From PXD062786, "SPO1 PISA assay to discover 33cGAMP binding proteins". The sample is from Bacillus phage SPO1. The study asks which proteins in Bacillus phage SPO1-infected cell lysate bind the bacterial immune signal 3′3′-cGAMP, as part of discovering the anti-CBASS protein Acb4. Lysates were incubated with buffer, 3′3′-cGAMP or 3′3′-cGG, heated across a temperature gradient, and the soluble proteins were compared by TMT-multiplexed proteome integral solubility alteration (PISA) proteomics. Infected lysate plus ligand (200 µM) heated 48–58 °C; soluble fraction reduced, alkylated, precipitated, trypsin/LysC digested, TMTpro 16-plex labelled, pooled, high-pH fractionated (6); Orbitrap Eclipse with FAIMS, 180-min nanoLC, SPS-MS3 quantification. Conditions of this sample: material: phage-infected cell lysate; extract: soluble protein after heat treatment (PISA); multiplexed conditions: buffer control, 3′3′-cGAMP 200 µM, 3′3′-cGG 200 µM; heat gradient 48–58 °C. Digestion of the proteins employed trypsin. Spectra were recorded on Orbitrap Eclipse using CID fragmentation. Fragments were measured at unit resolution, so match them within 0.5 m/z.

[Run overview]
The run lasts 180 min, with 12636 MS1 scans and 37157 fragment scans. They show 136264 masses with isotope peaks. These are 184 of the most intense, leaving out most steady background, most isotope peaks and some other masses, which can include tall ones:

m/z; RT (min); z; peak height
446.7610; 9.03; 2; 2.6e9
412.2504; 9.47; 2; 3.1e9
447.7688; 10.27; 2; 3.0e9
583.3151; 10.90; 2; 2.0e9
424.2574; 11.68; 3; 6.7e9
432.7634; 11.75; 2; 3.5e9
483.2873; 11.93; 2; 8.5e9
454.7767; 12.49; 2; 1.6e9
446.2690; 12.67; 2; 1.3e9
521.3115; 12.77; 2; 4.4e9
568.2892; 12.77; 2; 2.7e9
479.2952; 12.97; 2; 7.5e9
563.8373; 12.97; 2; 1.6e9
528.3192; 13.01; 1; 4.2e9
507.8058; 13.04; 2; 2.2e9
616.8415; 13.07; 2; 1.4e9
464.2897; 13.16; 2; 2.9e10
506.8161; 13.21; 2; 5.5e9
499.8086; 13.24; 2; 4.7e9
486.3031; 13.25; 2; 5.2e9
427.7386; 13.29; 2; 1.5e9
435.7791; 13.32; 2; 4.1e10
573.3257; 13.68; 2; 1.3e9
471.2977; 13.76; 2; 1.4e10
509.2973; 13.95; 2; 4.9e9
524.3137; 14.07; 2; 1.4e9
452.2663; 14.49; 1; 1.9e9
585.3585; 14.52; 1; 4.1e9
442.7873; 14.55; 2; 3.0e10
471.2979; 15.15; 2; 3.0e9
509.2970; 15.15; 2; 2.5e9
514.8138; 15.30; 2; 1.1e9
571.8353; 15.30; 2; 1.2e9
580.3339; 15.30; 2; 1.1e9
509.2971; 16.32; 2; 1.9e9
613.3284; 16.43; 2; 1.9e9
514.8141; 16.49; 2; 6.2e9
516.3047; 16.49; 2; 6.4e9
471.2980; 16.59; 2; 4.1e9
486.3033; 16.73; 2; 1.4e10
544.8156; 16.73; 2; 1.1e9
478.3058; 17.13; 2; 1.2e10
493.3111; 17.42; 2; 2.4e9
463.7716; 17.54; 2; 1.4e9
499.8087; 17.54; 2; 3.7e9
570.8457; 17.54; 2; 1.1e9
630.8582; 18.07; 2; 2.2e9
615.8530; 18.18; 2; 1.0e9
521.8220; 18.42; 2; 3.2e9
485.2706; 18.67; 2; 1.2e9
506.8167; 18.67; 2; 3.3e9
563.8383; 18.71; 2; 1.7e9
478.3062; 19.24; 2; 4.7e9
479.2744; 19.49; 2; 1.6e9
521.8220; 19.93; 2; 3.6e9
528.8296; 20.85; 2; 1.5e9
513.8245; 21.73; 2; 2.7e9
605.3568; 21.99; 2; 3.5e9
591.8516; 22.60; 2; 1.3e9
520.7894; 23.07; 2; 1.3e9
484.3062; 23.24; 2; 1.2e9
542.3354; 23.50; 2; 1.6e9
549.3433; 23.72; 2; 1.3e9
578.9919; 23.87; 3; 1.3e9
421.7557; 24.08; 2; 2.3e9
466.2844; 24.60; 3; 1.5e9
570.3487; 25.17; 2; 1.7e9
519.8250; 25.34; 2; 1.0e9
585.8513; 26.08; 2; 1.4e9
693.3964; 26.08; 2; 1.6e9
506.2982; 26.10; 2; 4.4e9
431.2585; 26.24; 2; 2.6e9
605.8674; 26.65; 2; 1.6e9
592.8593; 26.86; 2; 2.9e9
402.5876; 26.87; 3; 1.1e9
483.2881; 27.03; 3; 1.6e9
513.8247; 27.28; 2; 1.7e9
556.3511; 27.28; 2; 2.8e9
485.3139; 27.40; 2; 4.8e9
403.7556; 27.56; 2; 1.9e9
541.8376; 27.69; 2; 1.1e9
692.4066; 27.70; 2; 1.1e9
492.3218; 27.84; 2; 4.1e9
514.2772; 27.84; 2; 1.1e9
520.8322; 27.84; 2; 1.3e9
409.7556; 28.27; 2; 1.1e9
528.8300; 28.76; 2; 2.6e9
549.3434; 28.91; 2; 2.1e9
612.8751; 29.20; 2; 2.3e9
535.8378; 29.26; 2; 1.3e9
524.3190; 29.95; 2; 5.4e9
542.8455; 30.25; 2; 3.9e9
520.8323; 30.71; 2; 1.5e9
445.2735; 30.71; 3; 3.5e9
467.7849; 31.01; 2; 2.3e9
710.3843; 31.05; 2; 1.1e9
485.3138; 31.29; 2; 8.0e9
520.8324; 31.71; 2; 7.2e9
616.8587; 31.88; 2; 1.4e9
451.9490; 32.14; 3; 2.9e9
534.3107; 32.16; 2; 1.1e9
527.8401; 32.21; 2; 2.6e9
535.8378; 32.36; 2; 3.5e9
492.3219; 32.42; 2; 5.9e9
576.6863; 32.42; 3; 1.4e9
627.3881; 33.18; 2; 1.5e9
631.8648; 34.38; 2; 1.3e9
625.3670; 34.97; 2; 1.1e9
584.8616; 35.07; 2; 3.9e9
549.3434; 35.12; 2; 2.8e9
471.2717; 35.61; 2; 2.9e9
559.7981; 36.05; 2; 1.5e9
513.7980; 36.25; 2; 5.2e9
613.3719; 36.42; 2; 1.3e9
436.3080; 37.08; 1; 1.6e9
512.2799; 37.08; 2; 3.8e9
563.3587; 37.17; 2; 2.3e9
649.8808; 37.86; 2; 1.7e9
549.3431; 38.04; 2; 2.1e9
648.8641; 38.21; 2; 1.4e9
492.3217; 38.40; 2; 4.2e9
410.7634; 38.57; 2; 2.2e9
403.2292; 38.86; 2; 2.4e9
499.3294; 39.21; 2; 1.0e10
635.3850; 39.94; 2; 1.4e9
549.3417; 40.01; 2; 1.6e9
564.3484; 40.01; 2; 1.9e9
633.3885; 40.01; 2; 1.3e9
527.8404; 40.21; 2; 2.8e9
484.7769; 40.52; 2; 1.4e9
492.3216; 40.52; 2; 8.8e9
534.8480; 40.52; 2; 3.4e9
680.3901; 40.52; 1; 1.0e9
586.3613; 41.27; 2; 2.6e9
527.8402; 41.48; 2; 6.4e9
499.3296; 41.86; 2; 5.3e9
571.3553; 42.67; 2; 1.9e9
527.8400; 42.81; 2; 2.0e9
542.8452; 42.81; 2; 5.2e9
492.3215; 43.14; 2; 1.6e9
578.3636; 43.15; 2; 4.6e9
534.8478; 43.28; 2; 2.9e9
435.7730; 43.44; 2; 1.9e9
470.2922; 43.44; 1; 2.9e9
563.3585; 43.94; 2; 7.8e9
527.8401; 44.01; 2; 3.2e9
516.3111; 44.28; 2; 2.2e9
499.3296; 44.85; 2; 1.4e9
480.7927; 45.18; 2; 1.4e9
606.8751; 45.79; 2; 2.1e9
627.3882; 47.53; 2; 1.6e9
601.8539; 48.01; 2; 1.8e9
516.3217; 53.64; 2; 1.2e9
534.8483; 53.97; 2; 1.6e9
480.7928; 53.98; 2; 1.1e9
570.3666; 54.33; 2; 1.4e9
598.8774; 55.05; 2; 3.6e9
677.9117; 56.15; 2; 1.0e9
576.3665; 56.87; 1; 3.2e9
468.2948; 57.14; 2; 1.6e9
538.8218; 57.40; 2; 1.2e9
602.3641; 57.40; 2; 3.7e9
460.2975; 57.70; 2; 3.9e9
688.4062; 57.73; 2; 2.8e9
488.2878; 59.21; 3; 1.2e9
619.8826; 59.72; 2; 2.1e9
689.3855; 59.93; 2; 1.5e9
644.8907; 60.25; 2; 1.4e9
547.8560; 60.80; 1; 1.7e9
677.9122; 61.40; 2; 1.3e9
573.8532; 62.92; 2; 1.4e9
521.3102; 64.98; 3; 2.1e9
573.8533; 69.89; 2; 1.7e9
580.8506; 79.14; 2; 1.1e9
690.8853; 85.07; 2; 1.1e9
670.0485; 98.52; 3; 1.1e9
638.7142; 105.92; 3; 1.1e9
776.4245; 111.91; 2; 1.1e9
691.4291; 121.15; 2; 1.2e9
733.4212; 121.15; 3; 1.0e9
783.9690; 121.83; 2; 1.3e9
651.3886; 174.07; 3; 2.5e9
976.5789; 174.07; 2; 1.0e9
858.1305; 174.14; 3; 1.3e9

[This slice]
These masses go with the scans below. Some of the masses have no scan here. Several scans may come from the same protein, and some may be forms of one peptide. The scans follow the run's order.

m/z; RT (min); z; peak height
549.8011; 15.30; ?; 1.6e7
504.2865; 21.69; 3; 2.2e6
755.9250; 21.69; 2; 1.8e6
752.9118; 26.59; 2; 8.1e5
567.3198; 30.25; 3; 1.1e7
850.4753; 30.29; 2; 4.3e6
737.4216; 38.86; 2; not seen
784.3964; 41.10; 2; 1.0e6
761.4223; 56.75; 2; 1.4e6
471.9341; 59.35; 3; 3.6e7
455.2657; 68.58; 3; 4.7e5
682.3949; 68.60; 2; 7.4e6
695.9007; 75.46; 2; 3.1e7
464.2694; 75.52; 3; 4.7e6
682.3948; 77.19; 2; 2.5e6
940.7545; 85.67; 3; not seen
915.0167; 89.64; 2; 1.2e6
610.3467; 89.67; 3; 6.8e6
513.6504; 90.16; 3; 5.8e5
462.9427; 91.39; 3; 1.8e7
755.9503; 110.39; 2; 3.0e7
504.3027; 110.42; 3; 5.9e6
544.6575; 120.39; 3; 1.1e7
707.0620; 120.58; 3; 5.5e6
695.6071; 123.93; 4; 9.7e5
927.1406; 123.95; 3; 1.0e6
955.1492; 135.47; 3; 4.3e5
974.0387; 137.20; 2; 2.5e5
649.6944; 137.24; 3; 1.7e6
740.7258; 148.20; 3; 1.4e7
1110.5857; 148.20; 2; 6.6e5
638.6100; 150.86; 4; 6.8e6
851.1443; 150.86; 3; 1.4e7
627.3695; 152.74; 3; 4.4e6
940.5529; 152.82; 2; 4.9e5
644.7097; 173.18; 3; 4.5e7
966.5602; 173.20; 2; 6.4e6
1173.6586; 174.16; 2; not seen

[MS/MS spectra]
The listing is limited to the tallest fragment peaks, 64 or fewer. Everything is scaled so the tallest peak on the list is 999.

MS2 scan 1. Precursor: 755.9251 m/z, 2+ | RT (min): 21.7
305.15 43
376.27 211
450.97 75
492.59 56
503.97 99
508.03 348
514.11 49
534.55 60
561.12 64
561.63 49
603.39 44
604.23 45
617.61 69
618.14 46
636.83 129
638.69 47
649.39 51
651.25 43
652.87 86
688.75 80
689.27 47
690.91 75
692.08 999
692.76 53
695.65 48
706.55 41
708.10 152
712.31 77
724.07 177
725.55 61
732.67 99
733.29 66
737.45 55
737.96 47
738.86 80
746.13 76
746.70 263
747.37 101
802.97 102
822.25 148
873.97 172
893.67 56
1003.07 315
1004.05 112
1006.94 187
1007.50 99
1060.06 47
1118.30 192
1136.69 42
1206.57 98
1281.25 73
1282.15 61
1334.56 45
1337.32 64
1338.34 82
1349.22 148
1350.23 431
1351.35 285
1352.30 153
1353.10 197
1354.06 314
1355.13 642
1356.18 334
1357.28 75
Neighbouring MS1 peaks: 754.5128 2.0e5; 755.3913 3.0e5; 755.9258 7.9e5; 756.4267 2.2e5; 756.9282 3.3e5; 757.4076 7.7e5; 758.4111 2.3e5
Identified fragments:
mz,ion
450.97,y(1)
508.03,y(2)
708.10,y(4)
822.25,y(5)
1007.50,y(8)
376.27,b(1)
503.97,b(2)
561.12,b(3)
618.14,b(4)
689.27,b(5)
802.97,b(6)
1003.07,b(8)
1060.06,b(9)
1118.30,y(9)-NH3
746.70,p-H2O²⁺
1004.05,b(8) M+1
Ranked matches:
1) [TMTpro]-AQGGANAEGK[TMTpro] (99%)

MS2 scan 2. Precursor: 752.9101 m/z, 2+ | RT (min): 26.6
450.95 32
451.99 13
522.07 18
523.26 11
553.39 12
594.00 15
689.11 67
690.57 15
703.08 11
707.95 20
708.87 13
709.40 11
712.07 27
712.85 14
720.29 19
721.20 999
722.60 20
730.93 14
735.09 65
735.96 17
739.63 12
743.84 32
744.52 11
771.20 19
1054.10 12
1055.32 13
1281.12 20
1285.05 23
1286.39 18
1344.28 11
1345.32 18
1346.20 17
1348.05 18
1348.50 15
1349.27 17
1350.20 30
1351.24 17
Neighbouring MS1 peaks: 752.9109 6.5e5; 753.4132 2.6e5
Identified fragments:
mz,ion
450.95,y(1)
743.84,p-H2O²⁺
Ranked matches:
1) [TMTpro]-M[Oxidation]TTEEAAK[TMTpro] (90%)

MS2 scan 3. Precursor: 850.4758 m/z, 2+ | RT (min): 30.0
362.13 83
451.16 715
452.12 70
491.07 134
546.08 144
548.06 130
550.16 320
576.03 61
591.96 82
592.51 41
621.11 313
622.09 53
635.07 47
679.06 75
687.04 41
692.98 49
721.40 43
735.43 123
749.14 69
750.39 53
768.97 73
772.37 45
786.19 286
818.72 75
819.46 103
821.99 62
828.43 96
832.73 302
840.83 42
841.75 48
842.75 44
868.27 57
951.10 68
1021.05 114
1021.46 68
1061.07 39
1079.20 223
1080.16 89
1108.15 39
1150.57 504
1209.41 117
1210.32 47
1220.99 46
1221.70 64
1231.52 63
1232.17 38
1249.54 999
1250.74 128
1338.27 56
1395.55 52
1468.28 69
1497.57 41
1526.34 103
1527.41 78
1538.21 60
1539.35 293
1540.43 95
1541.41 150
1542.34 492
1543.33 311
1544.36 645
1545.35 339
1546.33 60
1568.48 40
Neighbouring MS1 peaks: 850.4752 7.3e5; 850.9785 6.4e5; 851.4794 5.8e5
Identified fragments:
mz,ion
451.16,y(1)
550.16,y(2)
621.11,y(3)
749.14,y(4)
1021.46,y(7)
1209.41,y(9)
362.13,b(1)
491.07,b(2)
591.96,b(3)
679.06,b(4)
951.10,b(7)
1079.20,b(8)
1150.57,b(9)
1249.54,b(10)
1231.52,b(10)-H2O
452.12,y(1) M+1
622.09,y(3) M+1
1080.16,b(8) M+1
1210.32,y(9) M+1
Ranked matches:
1) [TMTpro]-GETSGNTQAVK[TMTpro] (99%)

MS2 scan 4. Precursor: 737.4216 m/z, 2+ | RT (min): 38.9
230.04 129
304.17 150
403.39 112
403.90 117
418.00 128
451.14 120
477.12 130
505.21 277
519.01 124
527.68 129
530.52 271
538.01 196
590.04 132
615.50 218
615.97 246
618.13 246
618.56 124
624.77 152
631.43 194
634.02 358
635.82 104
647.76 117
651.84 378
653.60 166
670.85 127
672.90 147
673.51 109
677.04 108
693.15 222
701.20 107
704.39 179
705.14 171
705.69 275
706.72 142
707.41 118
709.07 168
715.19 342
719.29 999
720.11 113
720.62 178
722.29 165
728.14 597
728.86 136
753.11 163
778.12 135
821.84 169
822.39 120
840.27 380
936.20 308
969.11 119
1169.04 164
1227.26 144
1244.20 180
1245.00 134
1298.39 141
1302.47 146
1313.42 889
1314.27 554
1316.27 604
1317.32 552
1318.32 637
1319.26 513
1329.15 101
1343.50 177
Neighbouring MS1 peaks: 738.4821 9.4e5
Identified fragments:
mz,ion
451.14,y(1)
538.01,y(2)
753.11,y(4)
840.27,y(5)
969.11,y(6)
505.21,b(2)
634.02,b(3)
936.20,b(6)
615.97,b(3)-H2O
477.12,a(2)
728.14,p-H2O²⁺
Ranked matches:
1) [TMTpro]-SLESTNSK[TMTpro] (98%)

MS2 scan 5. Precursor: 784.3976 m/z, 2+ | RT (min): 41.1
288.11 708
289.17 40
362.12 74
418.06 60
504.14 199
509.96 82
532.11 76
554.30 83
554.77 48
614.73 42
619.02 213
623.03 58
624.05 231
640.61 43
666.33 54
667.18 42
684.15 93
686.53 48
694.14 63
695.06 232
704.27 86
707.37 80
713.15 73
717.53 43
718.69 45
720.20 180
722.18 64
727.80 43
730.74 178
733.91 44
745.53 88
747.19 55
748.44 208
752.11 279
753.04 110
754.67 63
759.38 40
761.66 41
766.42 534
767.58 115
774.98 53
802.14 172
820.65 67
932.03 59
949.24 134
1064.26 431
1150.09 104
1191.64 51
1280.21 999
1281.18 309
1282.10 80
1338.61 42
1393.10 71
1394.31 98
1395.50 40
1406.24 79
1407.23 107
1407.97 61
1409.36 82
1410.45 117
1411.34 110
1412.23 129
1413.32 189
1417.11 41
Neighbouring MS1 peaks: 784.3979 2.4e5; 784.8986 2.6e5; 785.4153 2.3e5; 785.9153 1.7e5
Identified fragments:
mz,ion
288.11,y(2)
733.91,y(6)
1150.09,y(10)
418.06,b(1)
532.11,b(2)
747.19,b(4)
1064.26,b(7)
1280.21,b(9)
504.14,y(4) or a(2)
619.02,y(5) or b(3)
949.24,y(8) or b(6)
1281.18,b(9) M+1
Ranked matches:
1) [TMTpro]-LNSQSDDTDIR (99%)

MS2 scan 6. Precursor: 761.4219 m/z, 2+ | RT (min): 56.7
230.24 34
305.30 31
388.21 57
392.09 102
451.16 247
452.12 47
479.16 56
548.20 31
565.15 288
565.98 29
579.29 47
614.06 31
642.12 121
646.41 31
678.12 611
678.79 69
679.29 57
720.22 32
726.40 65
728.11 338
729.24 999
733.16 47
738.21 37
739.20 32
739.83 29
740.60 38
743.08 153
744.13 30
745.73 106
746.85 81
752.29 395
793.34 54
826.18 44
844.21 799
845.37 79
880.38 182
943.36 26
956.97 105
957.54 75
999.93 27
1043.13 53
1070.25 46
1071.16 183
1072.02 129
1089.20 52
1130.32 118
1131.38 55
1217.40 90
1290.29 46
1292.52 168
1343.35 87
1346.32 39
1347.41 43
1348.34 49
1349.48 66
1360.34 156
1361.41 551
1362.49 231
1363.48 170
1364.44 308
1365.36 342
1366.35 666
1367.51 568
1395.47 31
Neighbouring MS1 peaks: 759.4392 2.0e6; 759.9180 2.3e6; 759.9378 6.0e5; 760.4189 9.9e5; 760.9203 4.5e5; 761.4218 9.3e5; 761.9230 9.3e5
Identified fragments:
mz,ion
565.15,y(2)
678.12,y(3)
793.34,y(4)
880.38,y(5)
1130.32,y(7)
392.09,b(1)
479.16,b(2)
642.12,b(3)
729.24,b(4)
844.21,b(5)
548.20,y(2)-NH3
826.18,b(5)-H2O
451.16,y(1) or a(2)
752.29,p-H2O²⁺
565.98,y(2) M+1
845.37,b(5) M+1
1131.38,y(7) M+1
Ranked matches:
1) [TMTpro]-SSYSDINK[TMTpro] (99%)

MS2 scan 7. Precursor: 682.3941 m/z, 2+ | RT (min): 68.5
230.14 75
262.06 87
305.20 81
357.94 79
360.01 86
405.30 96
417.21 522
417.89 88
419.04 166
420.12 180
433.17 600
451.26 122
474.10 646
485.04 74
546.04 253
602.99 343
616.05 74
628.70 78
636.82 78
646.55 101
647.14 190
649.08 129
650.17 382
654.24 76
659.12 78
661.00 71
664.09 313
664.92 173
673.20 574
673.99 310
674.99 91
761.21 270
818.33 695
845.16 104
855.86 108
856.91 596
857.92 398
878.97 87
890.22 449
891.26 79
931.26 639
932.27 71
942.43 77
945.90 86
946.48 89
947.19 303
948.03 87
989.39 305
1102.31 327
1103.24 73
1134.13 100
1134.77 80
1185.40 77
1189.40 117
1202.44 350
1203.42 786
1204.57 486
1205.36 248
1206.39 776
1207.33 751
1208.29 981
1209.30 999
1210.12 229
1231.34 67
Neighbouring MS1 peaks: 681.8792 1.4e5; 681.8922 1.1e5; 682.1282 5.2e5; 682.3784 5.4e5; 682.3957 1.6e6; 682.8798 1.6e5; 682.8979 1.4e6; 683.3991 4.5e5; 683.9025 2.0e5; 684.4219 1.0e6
Identified fragments:
mz,ion
262.06,y(2)
474.10,y(4)
602.99,y(5)
818.33,y(8)
931.26,y(9)
433.17,b(1)
546.04,b(2)
890.22,b(6)
989.39,b(7)
1102.31,b(8)
1189.40,b(9)
357.94,y(3)-NH3
761.21,y(7) or b(5)
673.20,p-H2O²⁺
891.26,b(6) M+1
932.27,y(9) M+1
1103.24,b(8) M+1
Ranked matches:
1) [TMTpro]-QLGASEVISR (99%)

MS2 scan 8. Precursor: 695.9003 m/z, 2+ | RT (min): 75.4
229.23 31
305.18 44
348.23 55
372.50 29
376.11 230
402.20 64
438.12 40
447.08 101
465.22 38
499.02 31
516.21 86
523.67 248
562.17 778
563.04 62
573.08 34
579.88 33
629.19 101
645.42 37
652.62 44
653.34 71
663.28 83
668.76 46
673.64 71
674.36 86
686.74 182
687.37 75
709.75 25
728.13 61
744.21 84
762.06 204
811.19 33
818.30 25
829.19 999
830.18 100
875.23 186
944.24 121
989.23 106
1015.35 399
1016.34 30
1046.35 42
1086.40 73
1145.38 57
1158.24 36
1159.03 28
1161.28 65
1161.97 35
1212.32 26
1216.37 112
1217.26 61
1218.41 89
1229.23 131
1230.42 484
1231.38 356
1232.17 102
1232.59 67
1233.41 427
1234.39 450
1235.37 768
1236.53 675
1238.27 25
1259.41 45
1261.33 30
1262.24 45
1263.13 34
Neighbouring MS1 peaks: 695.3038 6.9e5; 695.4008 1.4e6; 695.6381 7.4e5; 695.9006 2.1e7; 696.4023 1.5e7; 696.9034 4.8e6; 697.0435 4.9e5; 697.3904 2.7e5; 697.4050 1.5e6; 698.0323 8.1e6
Identified fragments:
mz,ion
402.20,y(4)
516.21,y(5)
629.19,y(6)
728.13,y(7)
829.19,y(8)
944.24,y(9)
1015.35,y(10)
376.11,b(1)
447.08,b(2)
562.17,b(3)
663.28,b(4)
762.06,b(5)
875.23,b(6)
989.23,b(7)
1046.35,b(8)
1145.38,b(9)
1216.37,b(10)
811.19,y(8)-H2O
744.21,b(5)-H2O
348.23,a(1)
686.74,p-H2O²⁺
563.04,b(3) M+1
830.18,y(8) M+1
1016.34,y(10) M+1
1217.26,b(10) M+1
Ranked matches:
1) [TMTpro]-AADTVINGVAR (99%)

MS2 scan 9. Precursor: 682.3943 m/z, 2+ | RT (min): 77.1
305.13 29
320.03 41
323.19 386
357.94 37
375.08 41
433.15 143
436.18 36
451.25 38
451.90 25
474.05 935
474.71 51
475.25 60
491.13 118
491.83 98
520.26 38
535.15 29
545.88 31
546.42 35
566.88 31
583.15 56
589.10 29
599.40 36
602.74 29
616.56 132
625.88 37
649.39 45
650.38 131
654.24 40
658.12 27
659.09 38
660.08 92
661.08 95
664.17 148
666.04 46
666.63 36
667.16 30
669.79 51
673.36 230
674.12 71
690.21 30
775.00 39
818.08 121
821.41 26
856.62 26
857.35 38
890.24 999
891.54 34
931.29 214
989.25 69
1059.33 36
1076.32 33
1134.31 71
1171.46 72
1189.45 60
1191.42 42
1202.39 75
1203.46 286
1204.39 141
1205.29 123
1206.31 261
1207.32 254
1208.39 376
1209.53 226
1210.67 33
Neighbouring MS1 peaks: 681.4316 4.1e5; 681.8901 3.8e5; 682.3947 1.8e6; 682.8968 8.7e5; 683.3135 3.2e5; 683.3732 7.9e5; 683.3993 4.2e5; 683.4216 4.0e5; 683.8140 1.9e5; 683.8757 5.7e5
The same precursor as scan 7, but 9 min later. Shared peaks include scan 7's b(1), b(6), b(7), b(9), y(4), y(8) and y(9).
Identified fragments:
mz,ion
375.08,y(3)
474.05,y(4)
690.21,y(6)
818.08,y(8)
931.29,y(9)
433.15,b(1)
890.24,b(6)
989.25,b(7)
1189.45,b(9)
357.94,y(3)-NH3
1171.46,b(9)-H2O
673.36,p-H2O²⁺
Ranked matches:
1) [TMTpro]-QLGASEVISR (85%)
2) none of these (15%)

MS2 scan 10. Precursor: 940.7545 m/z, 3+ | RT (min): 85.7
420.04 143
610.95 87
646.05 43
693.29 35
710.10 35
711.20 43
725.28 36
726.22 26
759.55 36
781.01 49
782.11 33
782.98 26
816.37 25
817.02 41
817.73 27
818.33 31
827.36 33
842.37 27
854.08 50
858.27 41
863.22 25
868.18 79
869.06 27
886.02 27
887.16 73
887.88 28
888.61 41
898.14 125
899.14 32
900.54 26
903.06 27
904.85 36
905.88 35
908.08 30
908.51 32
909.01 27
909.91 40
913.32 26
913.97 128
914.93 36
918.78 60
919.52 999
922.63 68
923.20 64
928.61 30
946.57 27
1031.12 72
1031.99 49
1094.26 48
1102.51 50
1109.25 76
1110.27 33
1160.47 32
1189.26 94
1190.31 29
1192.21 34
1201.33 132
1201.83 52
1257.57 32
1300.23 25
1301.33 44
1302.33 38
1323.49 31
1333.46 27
Identified fragments:
mz,ion
610.95,y(5)
710.10,y(6)
781.01,y(7)
868.18,y(8)
1031.12,y(9)
1189.26,y(11)
1201.33,y(21)²⁺
420.04,b(1)
646.05,b(3)
817.02,b(5)
1109.25,b(7)
1323.49,b(21)²⁺
869.06,y(8) M+1
1031.99,y(9) M+1
1110.27,b(7) M+1
1190.31,y(11) M+1
Ranked matches:
1) [TMTpro]-DPEGNEYM[Oxidation]DM[Oxidation]LSAYSAVNQGHR (99%)

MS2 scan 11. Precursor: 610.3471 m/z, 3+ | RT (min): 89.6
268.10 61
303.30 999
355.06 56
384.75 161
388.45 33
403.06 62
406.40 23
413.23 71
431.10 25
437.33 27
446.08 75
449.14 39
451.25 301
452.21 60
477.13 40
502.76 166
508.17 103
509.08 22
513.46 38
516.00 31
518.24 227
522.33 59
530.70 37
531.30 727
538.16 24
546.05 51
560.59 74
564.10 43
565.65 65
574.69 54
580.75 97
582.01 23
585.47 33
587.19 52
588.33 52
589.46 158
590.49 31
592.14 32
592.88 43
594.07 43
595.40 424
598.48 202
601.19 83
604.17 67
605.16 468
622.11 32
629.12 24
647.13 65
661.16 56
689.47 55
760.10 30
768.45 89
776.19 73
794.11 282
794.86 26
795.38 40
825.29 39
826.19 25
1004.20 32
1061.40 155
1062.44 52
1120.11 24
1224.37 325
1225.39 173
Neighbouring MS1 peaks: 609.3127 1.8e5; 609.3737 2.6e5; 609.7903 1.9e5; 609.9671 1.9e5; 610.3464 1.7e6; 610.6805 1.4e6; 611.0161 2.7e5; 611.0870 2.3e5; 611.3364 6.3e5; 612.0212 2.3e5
Identified fragments:
mz,ion
451.25,y(1)
508.17,y(2)
605.16,y(3)
303.30,y(3)²⁺
768.45,y(4)
384.75,y(4)²⁺
825.29,y(5)
518.24,y(7)²⁺
477.13,b(2)
564.10,b(3)
794.11,b(5)
446.08,b(6)²⁺
502.76,b(7)²⁺
1061.40,b(8)
531.30,b(8)²⁺
1224.37,b(9)
661.16,b(10)²⁺
587.19,y(3)-H2O
449.14,a(2)
452.21,y(1) M+1
509.08,y(2) M+1
826.19,y(5) M+1
1062.44,b(8) M+1
1225.39,b(9) M+1
Ranked matches:
1) [TMTpro]-TASTEPLGYPGK[TMTpro] (99%)

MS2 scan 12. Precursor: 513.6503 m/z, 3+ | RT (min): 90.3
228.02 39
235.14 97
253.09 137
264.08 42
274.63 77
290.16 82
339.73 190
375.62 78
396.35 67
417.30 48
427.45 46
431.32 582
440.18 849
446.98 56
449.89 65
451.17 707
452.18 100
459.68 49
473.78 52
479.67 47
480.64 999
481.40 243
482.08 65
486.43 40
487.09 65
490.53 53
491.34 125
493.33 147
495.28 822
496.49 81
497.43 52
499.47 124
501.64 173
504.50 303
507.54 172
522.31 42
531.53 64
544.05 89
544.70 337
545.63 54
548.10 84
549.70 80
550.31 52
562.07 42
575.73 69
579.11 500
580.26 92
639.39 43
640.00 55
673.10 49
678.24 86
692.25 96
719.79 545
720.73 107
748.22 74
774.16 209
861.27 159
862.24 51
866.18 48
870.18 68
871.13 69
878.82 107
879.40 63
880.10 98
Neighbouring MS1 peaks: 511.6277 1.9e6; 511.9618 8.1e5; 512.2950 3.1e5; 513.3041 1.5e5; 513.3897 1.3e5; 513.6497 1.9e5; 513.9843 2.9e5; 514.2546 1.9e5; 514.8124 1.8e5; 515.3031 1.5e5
Identified fragments:
mz,ion
451.17,y(1)
579.11,y(2)
290.16,y(2)²⁺
678.24,y(3)
339.73,y(3)²⁺
548.10,b(3)
748.22,b(5)
861.27,b(6)
431.32,b(6)²⁺
480.64,b(7)²⁺
544.70,b(8)²⁺
507.54,p-H2O³⁺
452.18,y(1) M+1
580.26,y(2) M+1
862.24,b(6) M+1
Ranked matches:
1) [TMTpro]-GADTVLVQK[TMTpro] (60%)
2) none of these (40%)

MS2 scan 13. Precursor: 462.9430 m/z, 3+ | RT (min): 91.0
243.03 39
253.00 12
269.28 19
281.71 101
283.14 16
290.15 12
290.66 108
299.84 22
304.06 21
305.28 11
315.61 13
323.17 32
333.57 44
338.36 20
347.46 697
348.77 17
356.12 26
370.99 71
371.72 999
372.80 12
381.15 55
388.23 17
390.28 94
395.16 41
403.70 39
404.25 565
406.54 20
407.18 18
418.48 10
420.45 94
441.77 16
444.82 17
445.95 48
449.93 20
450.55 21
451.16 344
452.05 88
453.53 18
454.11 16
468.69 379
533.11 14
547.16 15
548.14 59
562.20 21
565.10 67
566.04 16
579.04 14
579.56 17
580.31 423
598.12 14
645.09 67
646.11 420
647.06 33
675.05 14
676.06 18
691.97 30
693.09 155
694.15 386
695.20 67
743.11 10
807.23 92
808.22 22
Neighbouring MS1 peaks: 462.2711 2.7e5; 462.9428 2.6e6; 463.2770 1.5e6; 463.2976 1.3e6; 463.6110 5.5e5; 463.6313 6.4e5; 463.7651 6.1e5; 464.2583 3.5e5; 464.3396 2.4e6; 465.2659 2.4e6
Identified fragments:
mz,ion
451.16,y(3)
290.66,y(4)²⁺
694.15,b(3)
807.23,b(4)
404.25,b(4)²⁺
468.69,b(5)²⁺
695.20,b(3) M+1
808.22,b(4) M+1
Ranked matches:
1) [TMTpro]-FEILQYIR picked at isotope +1 (55%)
2) none of these (45%)

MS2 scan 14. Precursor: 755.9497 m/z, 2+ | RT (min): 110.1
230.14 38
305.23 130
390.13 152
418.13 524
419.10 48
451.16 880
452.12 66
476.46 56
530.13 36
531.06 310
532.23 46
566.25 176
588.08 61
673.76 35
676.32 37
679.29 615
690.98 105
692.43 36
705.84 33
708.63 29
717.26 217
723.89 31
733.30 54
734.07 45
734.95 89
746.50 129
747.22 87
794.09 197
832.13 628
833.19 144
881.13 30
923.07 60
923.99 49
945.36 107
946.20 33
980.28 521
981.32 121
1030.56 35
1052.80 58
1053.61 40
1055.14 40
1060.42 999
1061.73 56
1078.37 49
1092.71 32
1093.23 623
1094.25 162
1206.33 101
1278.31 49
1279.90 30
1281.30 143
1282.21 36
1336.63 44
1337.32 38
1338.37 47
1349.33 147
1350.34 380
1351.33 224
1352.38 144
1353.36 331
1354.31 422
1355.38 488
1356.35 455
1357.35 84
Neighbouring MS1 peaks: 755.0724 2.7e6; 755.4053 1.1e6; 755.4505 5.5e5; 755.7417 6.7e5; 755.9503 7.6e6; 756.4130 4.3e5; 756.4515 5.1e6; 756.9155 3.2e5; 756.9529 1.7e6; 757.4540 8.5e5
Identified fragments:
mz,ion
451.16,y(1)
566.25,y(2)
679.29,y(3)
794.09,y(4)
980.28,y(6)
1093.23,y(7)
418.13,b(1)
531.06,b(2)
588.08,b(3)
717.26,b(4)
832.13,b(5)
945.36,b(6)
1060.42,b(7)
390.13,a(1)
746.50,p-H2O²⁺
419.10,b(1) M+1
452.12,y(1) M+1
532.23,b(2) M+1
833.19,b(5) M+1
946.20,b(6) M+1
981.32,y(6) M+1
1094.25,y(7) M+1
Ranked matches:
1) [TMTpro]-IIGEDIDK[TMTpro] (99%)

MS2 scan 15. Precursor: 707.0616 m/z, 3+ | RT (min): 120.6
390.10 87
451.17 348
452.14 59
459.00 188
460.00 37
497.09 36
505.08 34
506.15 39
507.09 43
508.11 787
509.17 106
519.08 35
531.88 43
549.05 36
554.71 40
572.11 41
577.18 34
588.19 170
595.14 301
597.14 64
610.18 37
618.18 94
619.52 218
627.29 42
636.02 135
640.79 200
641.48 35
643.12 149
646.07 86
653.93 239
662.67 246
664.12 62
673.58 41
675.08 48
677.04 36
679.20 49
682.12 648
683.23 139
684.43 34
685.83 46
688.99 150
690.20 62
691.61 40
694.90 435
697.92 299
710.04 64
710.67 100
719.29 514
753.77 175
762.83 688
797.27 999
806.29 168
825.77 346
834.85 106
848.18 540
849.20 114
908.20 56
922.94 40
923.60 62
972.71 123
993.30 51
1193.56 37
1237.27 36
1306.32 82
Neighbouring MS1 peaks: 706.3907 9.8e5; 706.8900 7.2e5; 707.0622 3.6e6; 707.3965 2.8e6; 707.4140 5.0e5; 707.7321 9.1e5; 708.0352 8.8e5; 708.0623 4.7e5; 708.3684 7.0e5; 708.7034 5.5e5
Identified fragments:
mz,ion
451.17,y(1)
508.11,y(2)
595.14,y(3)
682.12,y(4)
506.15,y(7)²⁺
588.19,y(8)²⁺
636.02,y(9)²⁺
519.08,b(2)
618.18,b(3)
554.71,b(7)²⁺
619.52,b(8)²⁺
662.67,b(9)²⁺
762.83,b(11)²⁺
806.29,b(12)²⁺
834.85,b(13)²⁺
577.18,y(3)-H2O
664.12,y(4)-H2O
497.09,y(7)-H2O²⁺
627.29,y(9)-H2O²⁺
610.18,b(8)-H2O²⁺
653.93,b(9)-H2O²⁺
753.77,b(11)-H2O²⁺
797.27,b(12)-H2O²⁺
825.77,b(13)-H2O²⁺
710.67,b(10)-H2O²⁺ or b(10)-NH3²⁺
719.29,b(4) or b(10)²⁺
848.18,b(5) or y(13)-H2O²⁺
452.14,y(1) M+1
509.17,y(2) M+1
683.23,y(4) M+1
Ranked matches:
1) [TMTpro]-TIVTEPYESISSGK[TMTpro] (99%)

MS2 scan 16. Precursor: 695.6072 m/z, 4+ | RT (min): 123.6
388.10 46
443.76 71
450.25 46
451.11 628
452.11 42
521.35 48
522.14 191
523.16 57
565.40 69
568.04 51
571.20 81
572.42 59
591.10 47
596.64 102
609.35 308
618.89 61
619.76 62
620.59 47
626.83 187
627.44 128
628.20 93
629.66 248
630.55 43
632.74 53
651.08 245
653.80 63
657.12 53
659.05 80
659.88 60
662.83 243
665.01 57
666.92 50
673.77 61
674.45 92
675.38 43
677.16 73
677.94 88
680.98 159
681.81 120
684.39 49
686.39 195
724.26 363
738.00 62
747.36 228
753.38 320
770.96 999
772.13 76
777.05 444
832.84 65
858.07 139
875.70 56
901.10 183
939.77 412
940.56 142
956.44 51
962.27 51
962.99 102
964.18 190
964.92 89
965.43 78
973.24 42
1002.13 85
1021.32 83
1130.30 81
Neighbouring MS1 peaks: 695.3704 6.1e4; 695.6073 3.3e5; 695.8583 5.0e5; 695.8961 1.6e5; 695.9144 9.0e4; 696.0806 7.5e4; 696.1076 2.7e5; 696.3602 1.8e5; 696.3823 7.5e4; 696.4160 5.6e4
Identified fragments:
mz,ion
451.11,y(1)
522.14,y(2)
609.35,y(3)
901.10,y(5)
1130.30,y(17)²⁺
571.20,b(8)²⁺
939.77,b(14)²⁺
1021.32,b(15)²⁺
452.11,y(1) M+1
523.16,y(2) M+1
Ranked matches:
1) [TMTpro]-TDHEVVGVIENM[Oxidation]AYYESAK[TMTpro] (99%)

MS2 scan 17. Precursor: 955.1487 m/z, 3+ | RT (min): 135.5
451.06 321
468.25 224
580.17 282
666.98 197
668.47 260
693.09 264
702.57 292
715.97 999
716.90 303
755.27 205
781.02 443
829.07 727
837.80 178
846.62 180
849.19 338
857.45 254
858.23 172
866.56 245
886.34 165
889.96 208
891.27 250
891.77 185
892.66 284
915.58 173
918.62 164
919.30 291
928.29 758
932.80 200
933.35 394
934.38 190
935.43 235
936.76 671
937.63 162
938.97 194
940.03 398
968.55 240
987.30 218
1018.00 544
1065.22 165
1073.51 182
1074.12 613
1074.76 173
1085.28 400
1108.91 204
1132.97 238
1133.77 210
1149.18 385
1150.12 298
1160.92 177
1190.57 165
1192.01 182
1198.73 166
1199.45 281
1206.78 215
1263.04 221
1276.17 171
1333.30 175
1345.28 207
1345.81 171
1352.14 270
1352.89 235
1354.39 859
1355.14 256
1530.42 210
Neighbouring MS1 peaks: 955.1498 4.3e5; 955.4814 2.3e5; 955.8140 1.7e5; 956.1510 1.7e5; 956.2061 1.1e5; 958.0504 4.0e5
Identified fragments:
mz,ion
715.97,y(7)
829.07,y(8)
928.29,y(9)
1065.22,y(10)
1333.30,y(13)
666.98,y(13)²⁺
702.57,y(14)²⁺
915.58,y(17)²⁺
1198.73,y(23)²⁺
781.02,b(4)
1149.18,b(8)
1530.42,b(11)
968.55,b(15)²⁺
1018.00,b(16)²⁺
1074.12,b(17)²⁺
1345.28,b(23)²⁺
716.90,y(7) M+1
1150.12,b(8) M+1
Ranked matches:
1) [TMTpro]-YSPEPVGDYFAGPNHVLPTNGTAR (90%)

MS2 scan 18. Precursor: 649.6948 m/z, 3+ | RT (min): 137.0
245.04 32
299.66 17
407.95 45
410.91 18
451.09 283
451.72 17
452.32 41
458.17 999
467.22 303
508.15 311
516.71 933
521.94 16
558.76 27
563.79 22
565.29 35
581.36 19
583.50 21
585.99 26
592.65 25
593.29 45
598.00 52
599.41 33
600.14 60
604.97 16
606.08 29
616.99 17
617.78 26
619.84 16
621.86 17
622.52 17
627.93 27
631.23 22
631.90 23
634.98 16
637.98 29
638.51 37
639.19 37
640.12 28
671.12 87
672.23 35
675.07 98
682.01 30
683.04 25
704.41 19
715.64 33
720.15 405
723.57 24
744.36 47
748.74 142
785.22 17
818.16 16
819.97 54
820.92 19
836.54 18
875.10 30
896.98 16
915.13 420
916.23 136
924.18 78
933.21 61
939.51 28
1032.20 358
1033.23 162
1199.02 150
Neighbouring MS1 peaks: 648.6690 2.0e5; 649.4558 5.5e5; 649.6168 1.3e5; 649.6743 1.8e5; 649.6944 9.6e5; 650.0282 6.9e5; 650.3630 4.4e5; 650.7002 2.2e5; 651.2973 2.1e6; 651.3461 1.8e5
Identified fragments:
mz,ion
451.09,y(1)
508.15,y(2)
671.12,y(3)
915.13,y(5)
458.17,y(5)²⁺
819.97,b(4)
933.21,b(5)
467.22,b(5)²⁺
1032.20,b(6)
516.71,b(6)²⁺
565.29,b(7)²⁺
638.51,b(8)²⁺
720.15,b(9)²⁺
748.74,b(10)²⁺
675.07,b(3)-NH3
672.23,y(3) M+1
820.92,b(4) M+1
916.23,y(5) M+1
1033.23,b(6) M+1
Ranked matches:
1) [TMTpro]-EEEQIVPFYGK[TMTpro] (99%)

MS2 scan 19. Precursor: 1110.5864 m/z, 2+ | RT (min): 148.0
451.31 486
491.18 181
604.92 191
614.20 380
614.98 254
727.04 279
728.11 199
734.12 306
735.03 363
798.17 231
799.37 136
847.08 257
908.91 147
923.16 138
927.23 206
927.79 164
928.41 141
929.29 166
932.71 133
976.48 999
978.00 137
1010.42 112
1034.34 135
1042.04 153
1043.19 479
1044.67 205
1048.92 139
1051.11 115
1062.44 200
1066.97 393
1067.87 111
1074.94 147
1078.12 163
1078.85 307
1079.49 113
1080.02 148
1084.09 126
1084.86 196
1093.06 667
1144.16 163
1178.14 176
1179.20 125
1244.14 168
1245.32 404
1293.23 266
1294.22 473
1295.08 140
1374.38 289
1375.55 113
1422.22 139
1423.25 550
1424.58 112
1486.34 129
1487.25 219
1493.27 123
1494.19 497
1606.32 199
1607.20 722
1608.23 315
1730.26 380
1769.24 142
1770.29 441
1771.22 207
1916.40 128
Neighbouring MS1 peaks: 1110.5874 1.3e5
Identified fragments:
mz,ion
451.31,y(1)
614.20,y(2)
491.18,b(1)
734.12,b(3)
976.48,b(5)
Ranked matches:
1) [TMTpro]-WNEIETTDEALYK[TMTpro] (99%)

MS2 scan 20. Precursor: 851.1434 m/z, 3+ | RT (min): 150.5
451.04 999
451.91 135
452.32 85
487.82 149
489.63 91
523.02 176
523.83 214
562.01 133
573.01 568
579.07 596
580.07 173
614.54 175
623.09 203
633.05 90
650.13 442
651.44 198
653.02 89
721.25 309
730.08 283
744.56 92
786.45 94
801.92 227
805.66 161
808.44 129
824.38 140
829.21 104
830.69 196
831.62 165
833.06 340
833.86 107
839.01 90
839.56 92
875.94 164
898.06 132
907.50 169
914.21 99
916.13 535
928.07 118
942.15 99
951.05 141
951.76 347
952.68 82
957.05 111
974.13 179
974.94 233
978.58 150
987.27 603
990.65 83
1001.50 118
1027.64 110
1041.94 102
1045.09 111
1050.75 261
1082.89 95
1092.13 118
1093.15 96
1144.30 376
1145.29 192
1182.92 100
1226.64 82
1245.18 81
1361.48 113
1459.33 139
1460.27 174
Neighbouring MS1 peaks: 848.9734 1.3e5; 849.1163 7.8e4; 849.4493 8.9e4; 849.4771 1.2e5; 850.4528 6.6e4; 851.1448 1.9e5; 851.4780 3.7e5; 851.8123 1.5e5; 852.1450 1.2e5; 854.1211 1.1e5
Identified fragments:
mz,ion
451.04,y(1)
579.07,y(2)
650.13,y(3)
721.25,y(4)
489.63,y(6)²⁺
839.01,y(13)²⁺
562.01,b(3)
633.05,b(4)
1144.30,b(9)
573.01,b(9)²⁺
623.09,b(10)²⁺
730.08,b(12)²⁺
916.13,b(15)²⁺
951.76,b(16)²⁺
987.27,b(17)²⁺
1050.75,b(18)²⁺
1041.94,b(18)-H2O²⁺
451.91,y(1) M+1
580.07,y(2) M+1
1145.29,b(9) M+1
Ranked matches:
1) [TMTpro]-LSGAEIVAVTDVNQEAAQK[TMTpro] (99%)

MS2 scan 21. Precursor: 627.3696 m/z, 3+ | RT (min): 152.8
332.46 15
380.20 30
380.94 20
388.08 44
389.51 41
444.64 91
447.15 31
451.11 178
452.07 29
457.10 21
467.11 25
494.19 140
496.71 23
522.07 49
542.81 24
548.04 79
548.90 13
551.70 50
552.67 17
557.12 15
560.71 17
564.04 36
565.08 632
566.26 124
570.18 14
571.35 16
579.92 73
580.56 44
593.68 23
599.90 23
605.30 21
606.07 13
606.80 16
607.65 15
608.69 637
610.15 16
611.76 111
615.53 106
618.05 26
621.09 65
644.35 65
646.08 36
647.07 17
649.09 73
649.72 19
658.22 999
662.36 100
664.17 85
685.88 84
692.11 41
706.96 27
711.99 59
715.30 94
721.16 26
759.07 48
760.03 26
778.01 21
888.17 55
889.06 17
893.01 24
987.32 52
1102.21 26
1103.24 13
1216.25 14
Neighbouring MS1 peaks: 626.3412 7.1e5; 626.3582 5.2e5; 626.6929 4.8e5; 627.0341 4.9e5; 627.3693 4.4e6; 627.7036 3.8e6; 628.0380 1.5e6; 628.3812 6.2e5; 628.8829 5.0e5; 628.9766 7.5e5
Identified fragments:
mz,ion
451.11,y(1)
565.08,y(2)
664.17,y(3)
721.16,y(4)
389.51,y(5)²⁺
447.15,y(6)²⁺
496.71,y(7)²⁺
646.08,b(3)
888.17,b(5)
444.64,b(5)²⁺
987.32,b(6)
494.19,b(6)²⁺
551.70,b(7)²⁺
608.69,b(9)²⁺
658.22,b(10)²⁺
715.30,b(11)²⁺
649.09,b(10)-H2O²⁺
452.07,y(1) M+1
566.26,y(2) M+1
647.07,b(3) M+1
889.06,b(5) M+1
Ranked matches:
1) [TMTpro]-DLLIEVDGGVNK[TMTpro] (99%)

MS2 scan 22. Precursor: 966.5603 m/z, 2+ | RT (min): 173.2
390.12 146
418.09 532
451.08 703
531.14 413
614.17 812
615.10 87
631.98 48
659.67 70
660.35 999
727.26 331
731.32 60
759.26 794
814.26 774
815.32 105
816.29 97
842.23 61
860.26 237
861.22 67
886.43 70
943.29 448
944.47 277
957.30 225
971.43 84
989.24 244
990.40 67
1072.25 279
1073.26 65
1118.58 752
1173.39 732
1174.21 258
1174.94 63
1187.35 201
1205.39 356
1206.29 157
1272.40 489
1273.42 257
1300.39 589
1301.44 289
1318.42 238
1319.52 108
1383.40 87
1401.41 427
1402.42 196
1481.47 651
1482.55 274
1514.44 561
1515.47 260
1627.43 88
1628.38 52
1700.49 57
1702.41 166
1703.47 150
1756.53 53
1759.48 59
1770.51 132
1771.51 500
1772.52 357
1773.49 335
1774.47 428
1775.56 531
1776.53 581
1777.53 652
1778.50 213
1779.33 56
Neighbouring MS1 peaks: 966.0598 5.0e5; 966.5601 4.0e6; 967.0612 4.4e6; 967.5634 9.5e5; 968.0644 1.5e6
Identified fragments:
mz,ion
451.08,y(1)
614.17,y(2)
727.26,y(3)
814.26,y(4)
943.29,y(5)
1072.25,y(6)
1173.39,y(7)
1272.40,y(8)
1401.41,y(9)
1514.44,y(10)
418.09,b(1)
531.14,b(2)
660.35,b(3)
759.26,b(4)
860.26,b(5)
989.24,b(6)
1205.39,b(8)
1318.42,b(9)
1481.47,b(10)
842.23,b(5)-H2O
971.43,b(6)-H2O
1187.35,b(8)-H2O
390.12,a(1)
731.32,a(4)
957.30,p-H2O²⁺
615.10,y(2) M+1
815.32,y(4) M+1
861.22,b(5) M+1
944.47,y(5) M+1
990.40,b(6) M+1
1073.26,y(6) M+1
1174.21,y(7) M+1
1206.29,b(8) M+1
1273.42,y(8) M+1
1319.52,b(9) M+1
1402.42,y(9) M+1
1482.55,b(10) M+1
1515.47,y(10) M+1
Ranked matches:
1) [TMTpro]-LLEVTEESLYK[TMTpro] (99%)

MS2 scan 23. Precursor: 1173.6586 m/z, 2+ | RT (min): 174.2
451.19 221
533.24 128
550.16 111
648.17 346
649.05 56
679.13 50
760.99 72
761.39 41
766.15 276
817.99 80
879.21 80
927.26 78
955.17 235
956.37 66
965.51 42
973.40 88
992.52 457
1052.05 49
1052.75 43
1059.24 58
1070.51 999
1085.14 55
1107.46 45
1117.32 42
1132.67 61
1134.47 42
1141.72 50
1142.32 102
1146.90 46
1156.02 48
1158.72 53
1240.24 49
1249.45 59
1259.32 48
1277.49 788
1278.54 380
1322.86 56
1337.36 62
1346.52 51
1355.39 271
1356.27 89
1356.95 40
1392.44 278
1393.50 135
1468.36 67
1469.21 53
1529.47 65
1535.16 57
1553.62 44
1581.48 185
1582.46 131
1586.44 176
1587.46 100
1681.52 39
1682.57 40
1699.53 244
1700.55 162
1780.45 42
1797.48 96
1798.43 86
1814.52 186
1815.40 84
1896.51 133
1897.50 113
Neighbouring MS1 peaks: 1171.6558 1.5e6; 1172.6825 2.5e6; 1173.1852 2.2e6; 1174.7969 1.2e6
Identified fragments:
mz,ion
451.19,y(1)
550.16,y(2)
679.13,y(3)
766.15,y(4)
879.21,y(5)
992.52,y(6)
1107.46,y(7)
1277.49,y(9)
533.24,b(2)
648.17,b(3)
761.39,b(4)
955.17,b(6)
1337.36,b(10)-NH3
927.26,a(6)
649.05,b(3) M+1
1278.54,y(9) M+1
Ranked matches:
1) [TMTpro]-LDDIGHNGLDLISEVK[TMTpro] (99%)

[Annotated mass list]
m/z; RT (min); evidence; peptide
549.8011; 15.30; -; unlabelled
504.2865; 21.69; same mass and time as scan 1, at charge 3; [TMTpro]-AQGGANAEGK[TMTpro]
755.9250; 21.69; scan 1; [TMTpro]-AQGGANAEGK[TMTpro]
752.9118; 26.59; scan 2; [TMTpro]-M[Oxidation]TTEEAAK[TMTpro]
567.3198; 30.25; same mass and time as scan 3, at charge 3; [TMTpro]-GETSGNTQAVK[TMTpro]
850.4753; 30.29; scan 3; [TMTpro]-GETSGNTQAVK[TMTpro]
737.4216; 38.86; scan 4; [TMTpro]-SLESTNSK[TMTpro]
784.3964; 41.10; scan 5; [TMTpro]-LNSQSDDTDIR
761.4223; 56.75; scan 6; [TMTpro]-SSYSDINK[TMTpro]
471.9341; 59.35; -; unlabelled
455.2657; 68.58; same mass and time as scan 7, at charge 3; [TMTpro]-QLGASEVISR
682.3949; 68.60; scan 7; [TMTpro]-QLGASEVISR
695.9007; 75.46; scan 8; [TMTpro]-AADTVINGVAR
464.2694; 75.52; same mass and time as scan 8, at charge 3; [TMTpro]-AADTVINGVAR
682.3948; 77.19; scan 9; [TMTpro]-QLGASEVISR
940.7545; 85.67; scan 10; [TMTpro]-DPEGNEYM[Oxidation]DM[Oxidation]LSAYSAVNQGHR
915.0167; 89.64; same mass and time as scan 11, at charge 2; [TMTpro]-TASTEPLGYPGK[TMTpro]
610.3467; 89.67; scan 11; [TMTpro]-TASTEPLGYPGK[TMTpro]
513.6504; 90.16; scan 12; [TMTpro]-GADTVLVQK[TMTpro] (uncertain)
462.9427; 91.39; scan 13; [TMTpro]-FEILQYIR picked at isotope +1 (uncertain)
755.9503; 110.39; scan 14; [TMTpro]-IIGEDIDK[TMTpro]
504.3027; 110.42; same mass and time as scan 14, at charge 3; [TMTpro]-IIGEDIDK[TMTpro]
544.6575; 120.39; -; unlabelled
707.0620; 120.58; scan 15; [TMTpro]-TIVTEPYESISSGK[TMTpro]
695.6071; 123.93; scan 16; [TMTpro]-TDHEVVGVIENM[Oxidation]AYYESAK[TMTpro]
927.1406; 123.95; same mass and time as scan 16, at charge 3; [TMTpro]-TDHEVVGVIENM[Oxidation]AYYESAK[TMTpro]
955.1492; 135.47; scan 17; [TMTpro]-YSPEPVGDYFAGPNHVLPTNGTAR
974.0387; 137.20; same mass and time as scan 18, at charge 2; [TMTpro]-EEEQIVPFYGK[TMTpro]
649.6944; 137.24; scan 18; [TMTpro]-EEEQIVPFYGK[TMTpro]
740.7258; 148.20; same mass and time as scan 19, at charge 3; [TMTpro]-WNEIETTDEALYK[TMTpro]
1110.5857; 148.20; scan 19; [TMTpro]-WNEIETTDEALYK[TMTpro]
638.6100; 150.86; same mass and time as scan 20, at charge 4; [TMTpro]-LSGAEIVAVTDVNQEAAQK[TMTpro]
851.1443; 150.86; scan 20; [TMTpro]-LSGAEIVAVTDVNQEAAQK[TMTpro]
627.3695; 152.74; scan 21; [TMTpro]-DLLIEVDGGVNK[TMTpro]
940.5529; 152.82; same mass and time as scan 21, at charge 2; [TMTpro]-DLLIEVDGGVNK[TMTpro]
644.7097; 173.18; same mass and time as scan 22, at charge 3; [TMTpro]-LLEVTEESLYK[TMTpro]
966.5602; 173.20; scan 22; [TMTpro]-LLEVTEESLYK[TMTpro]
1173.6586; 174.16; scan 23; [TMTpro]-LDDIGHNGLDLISEVK[TMTpro]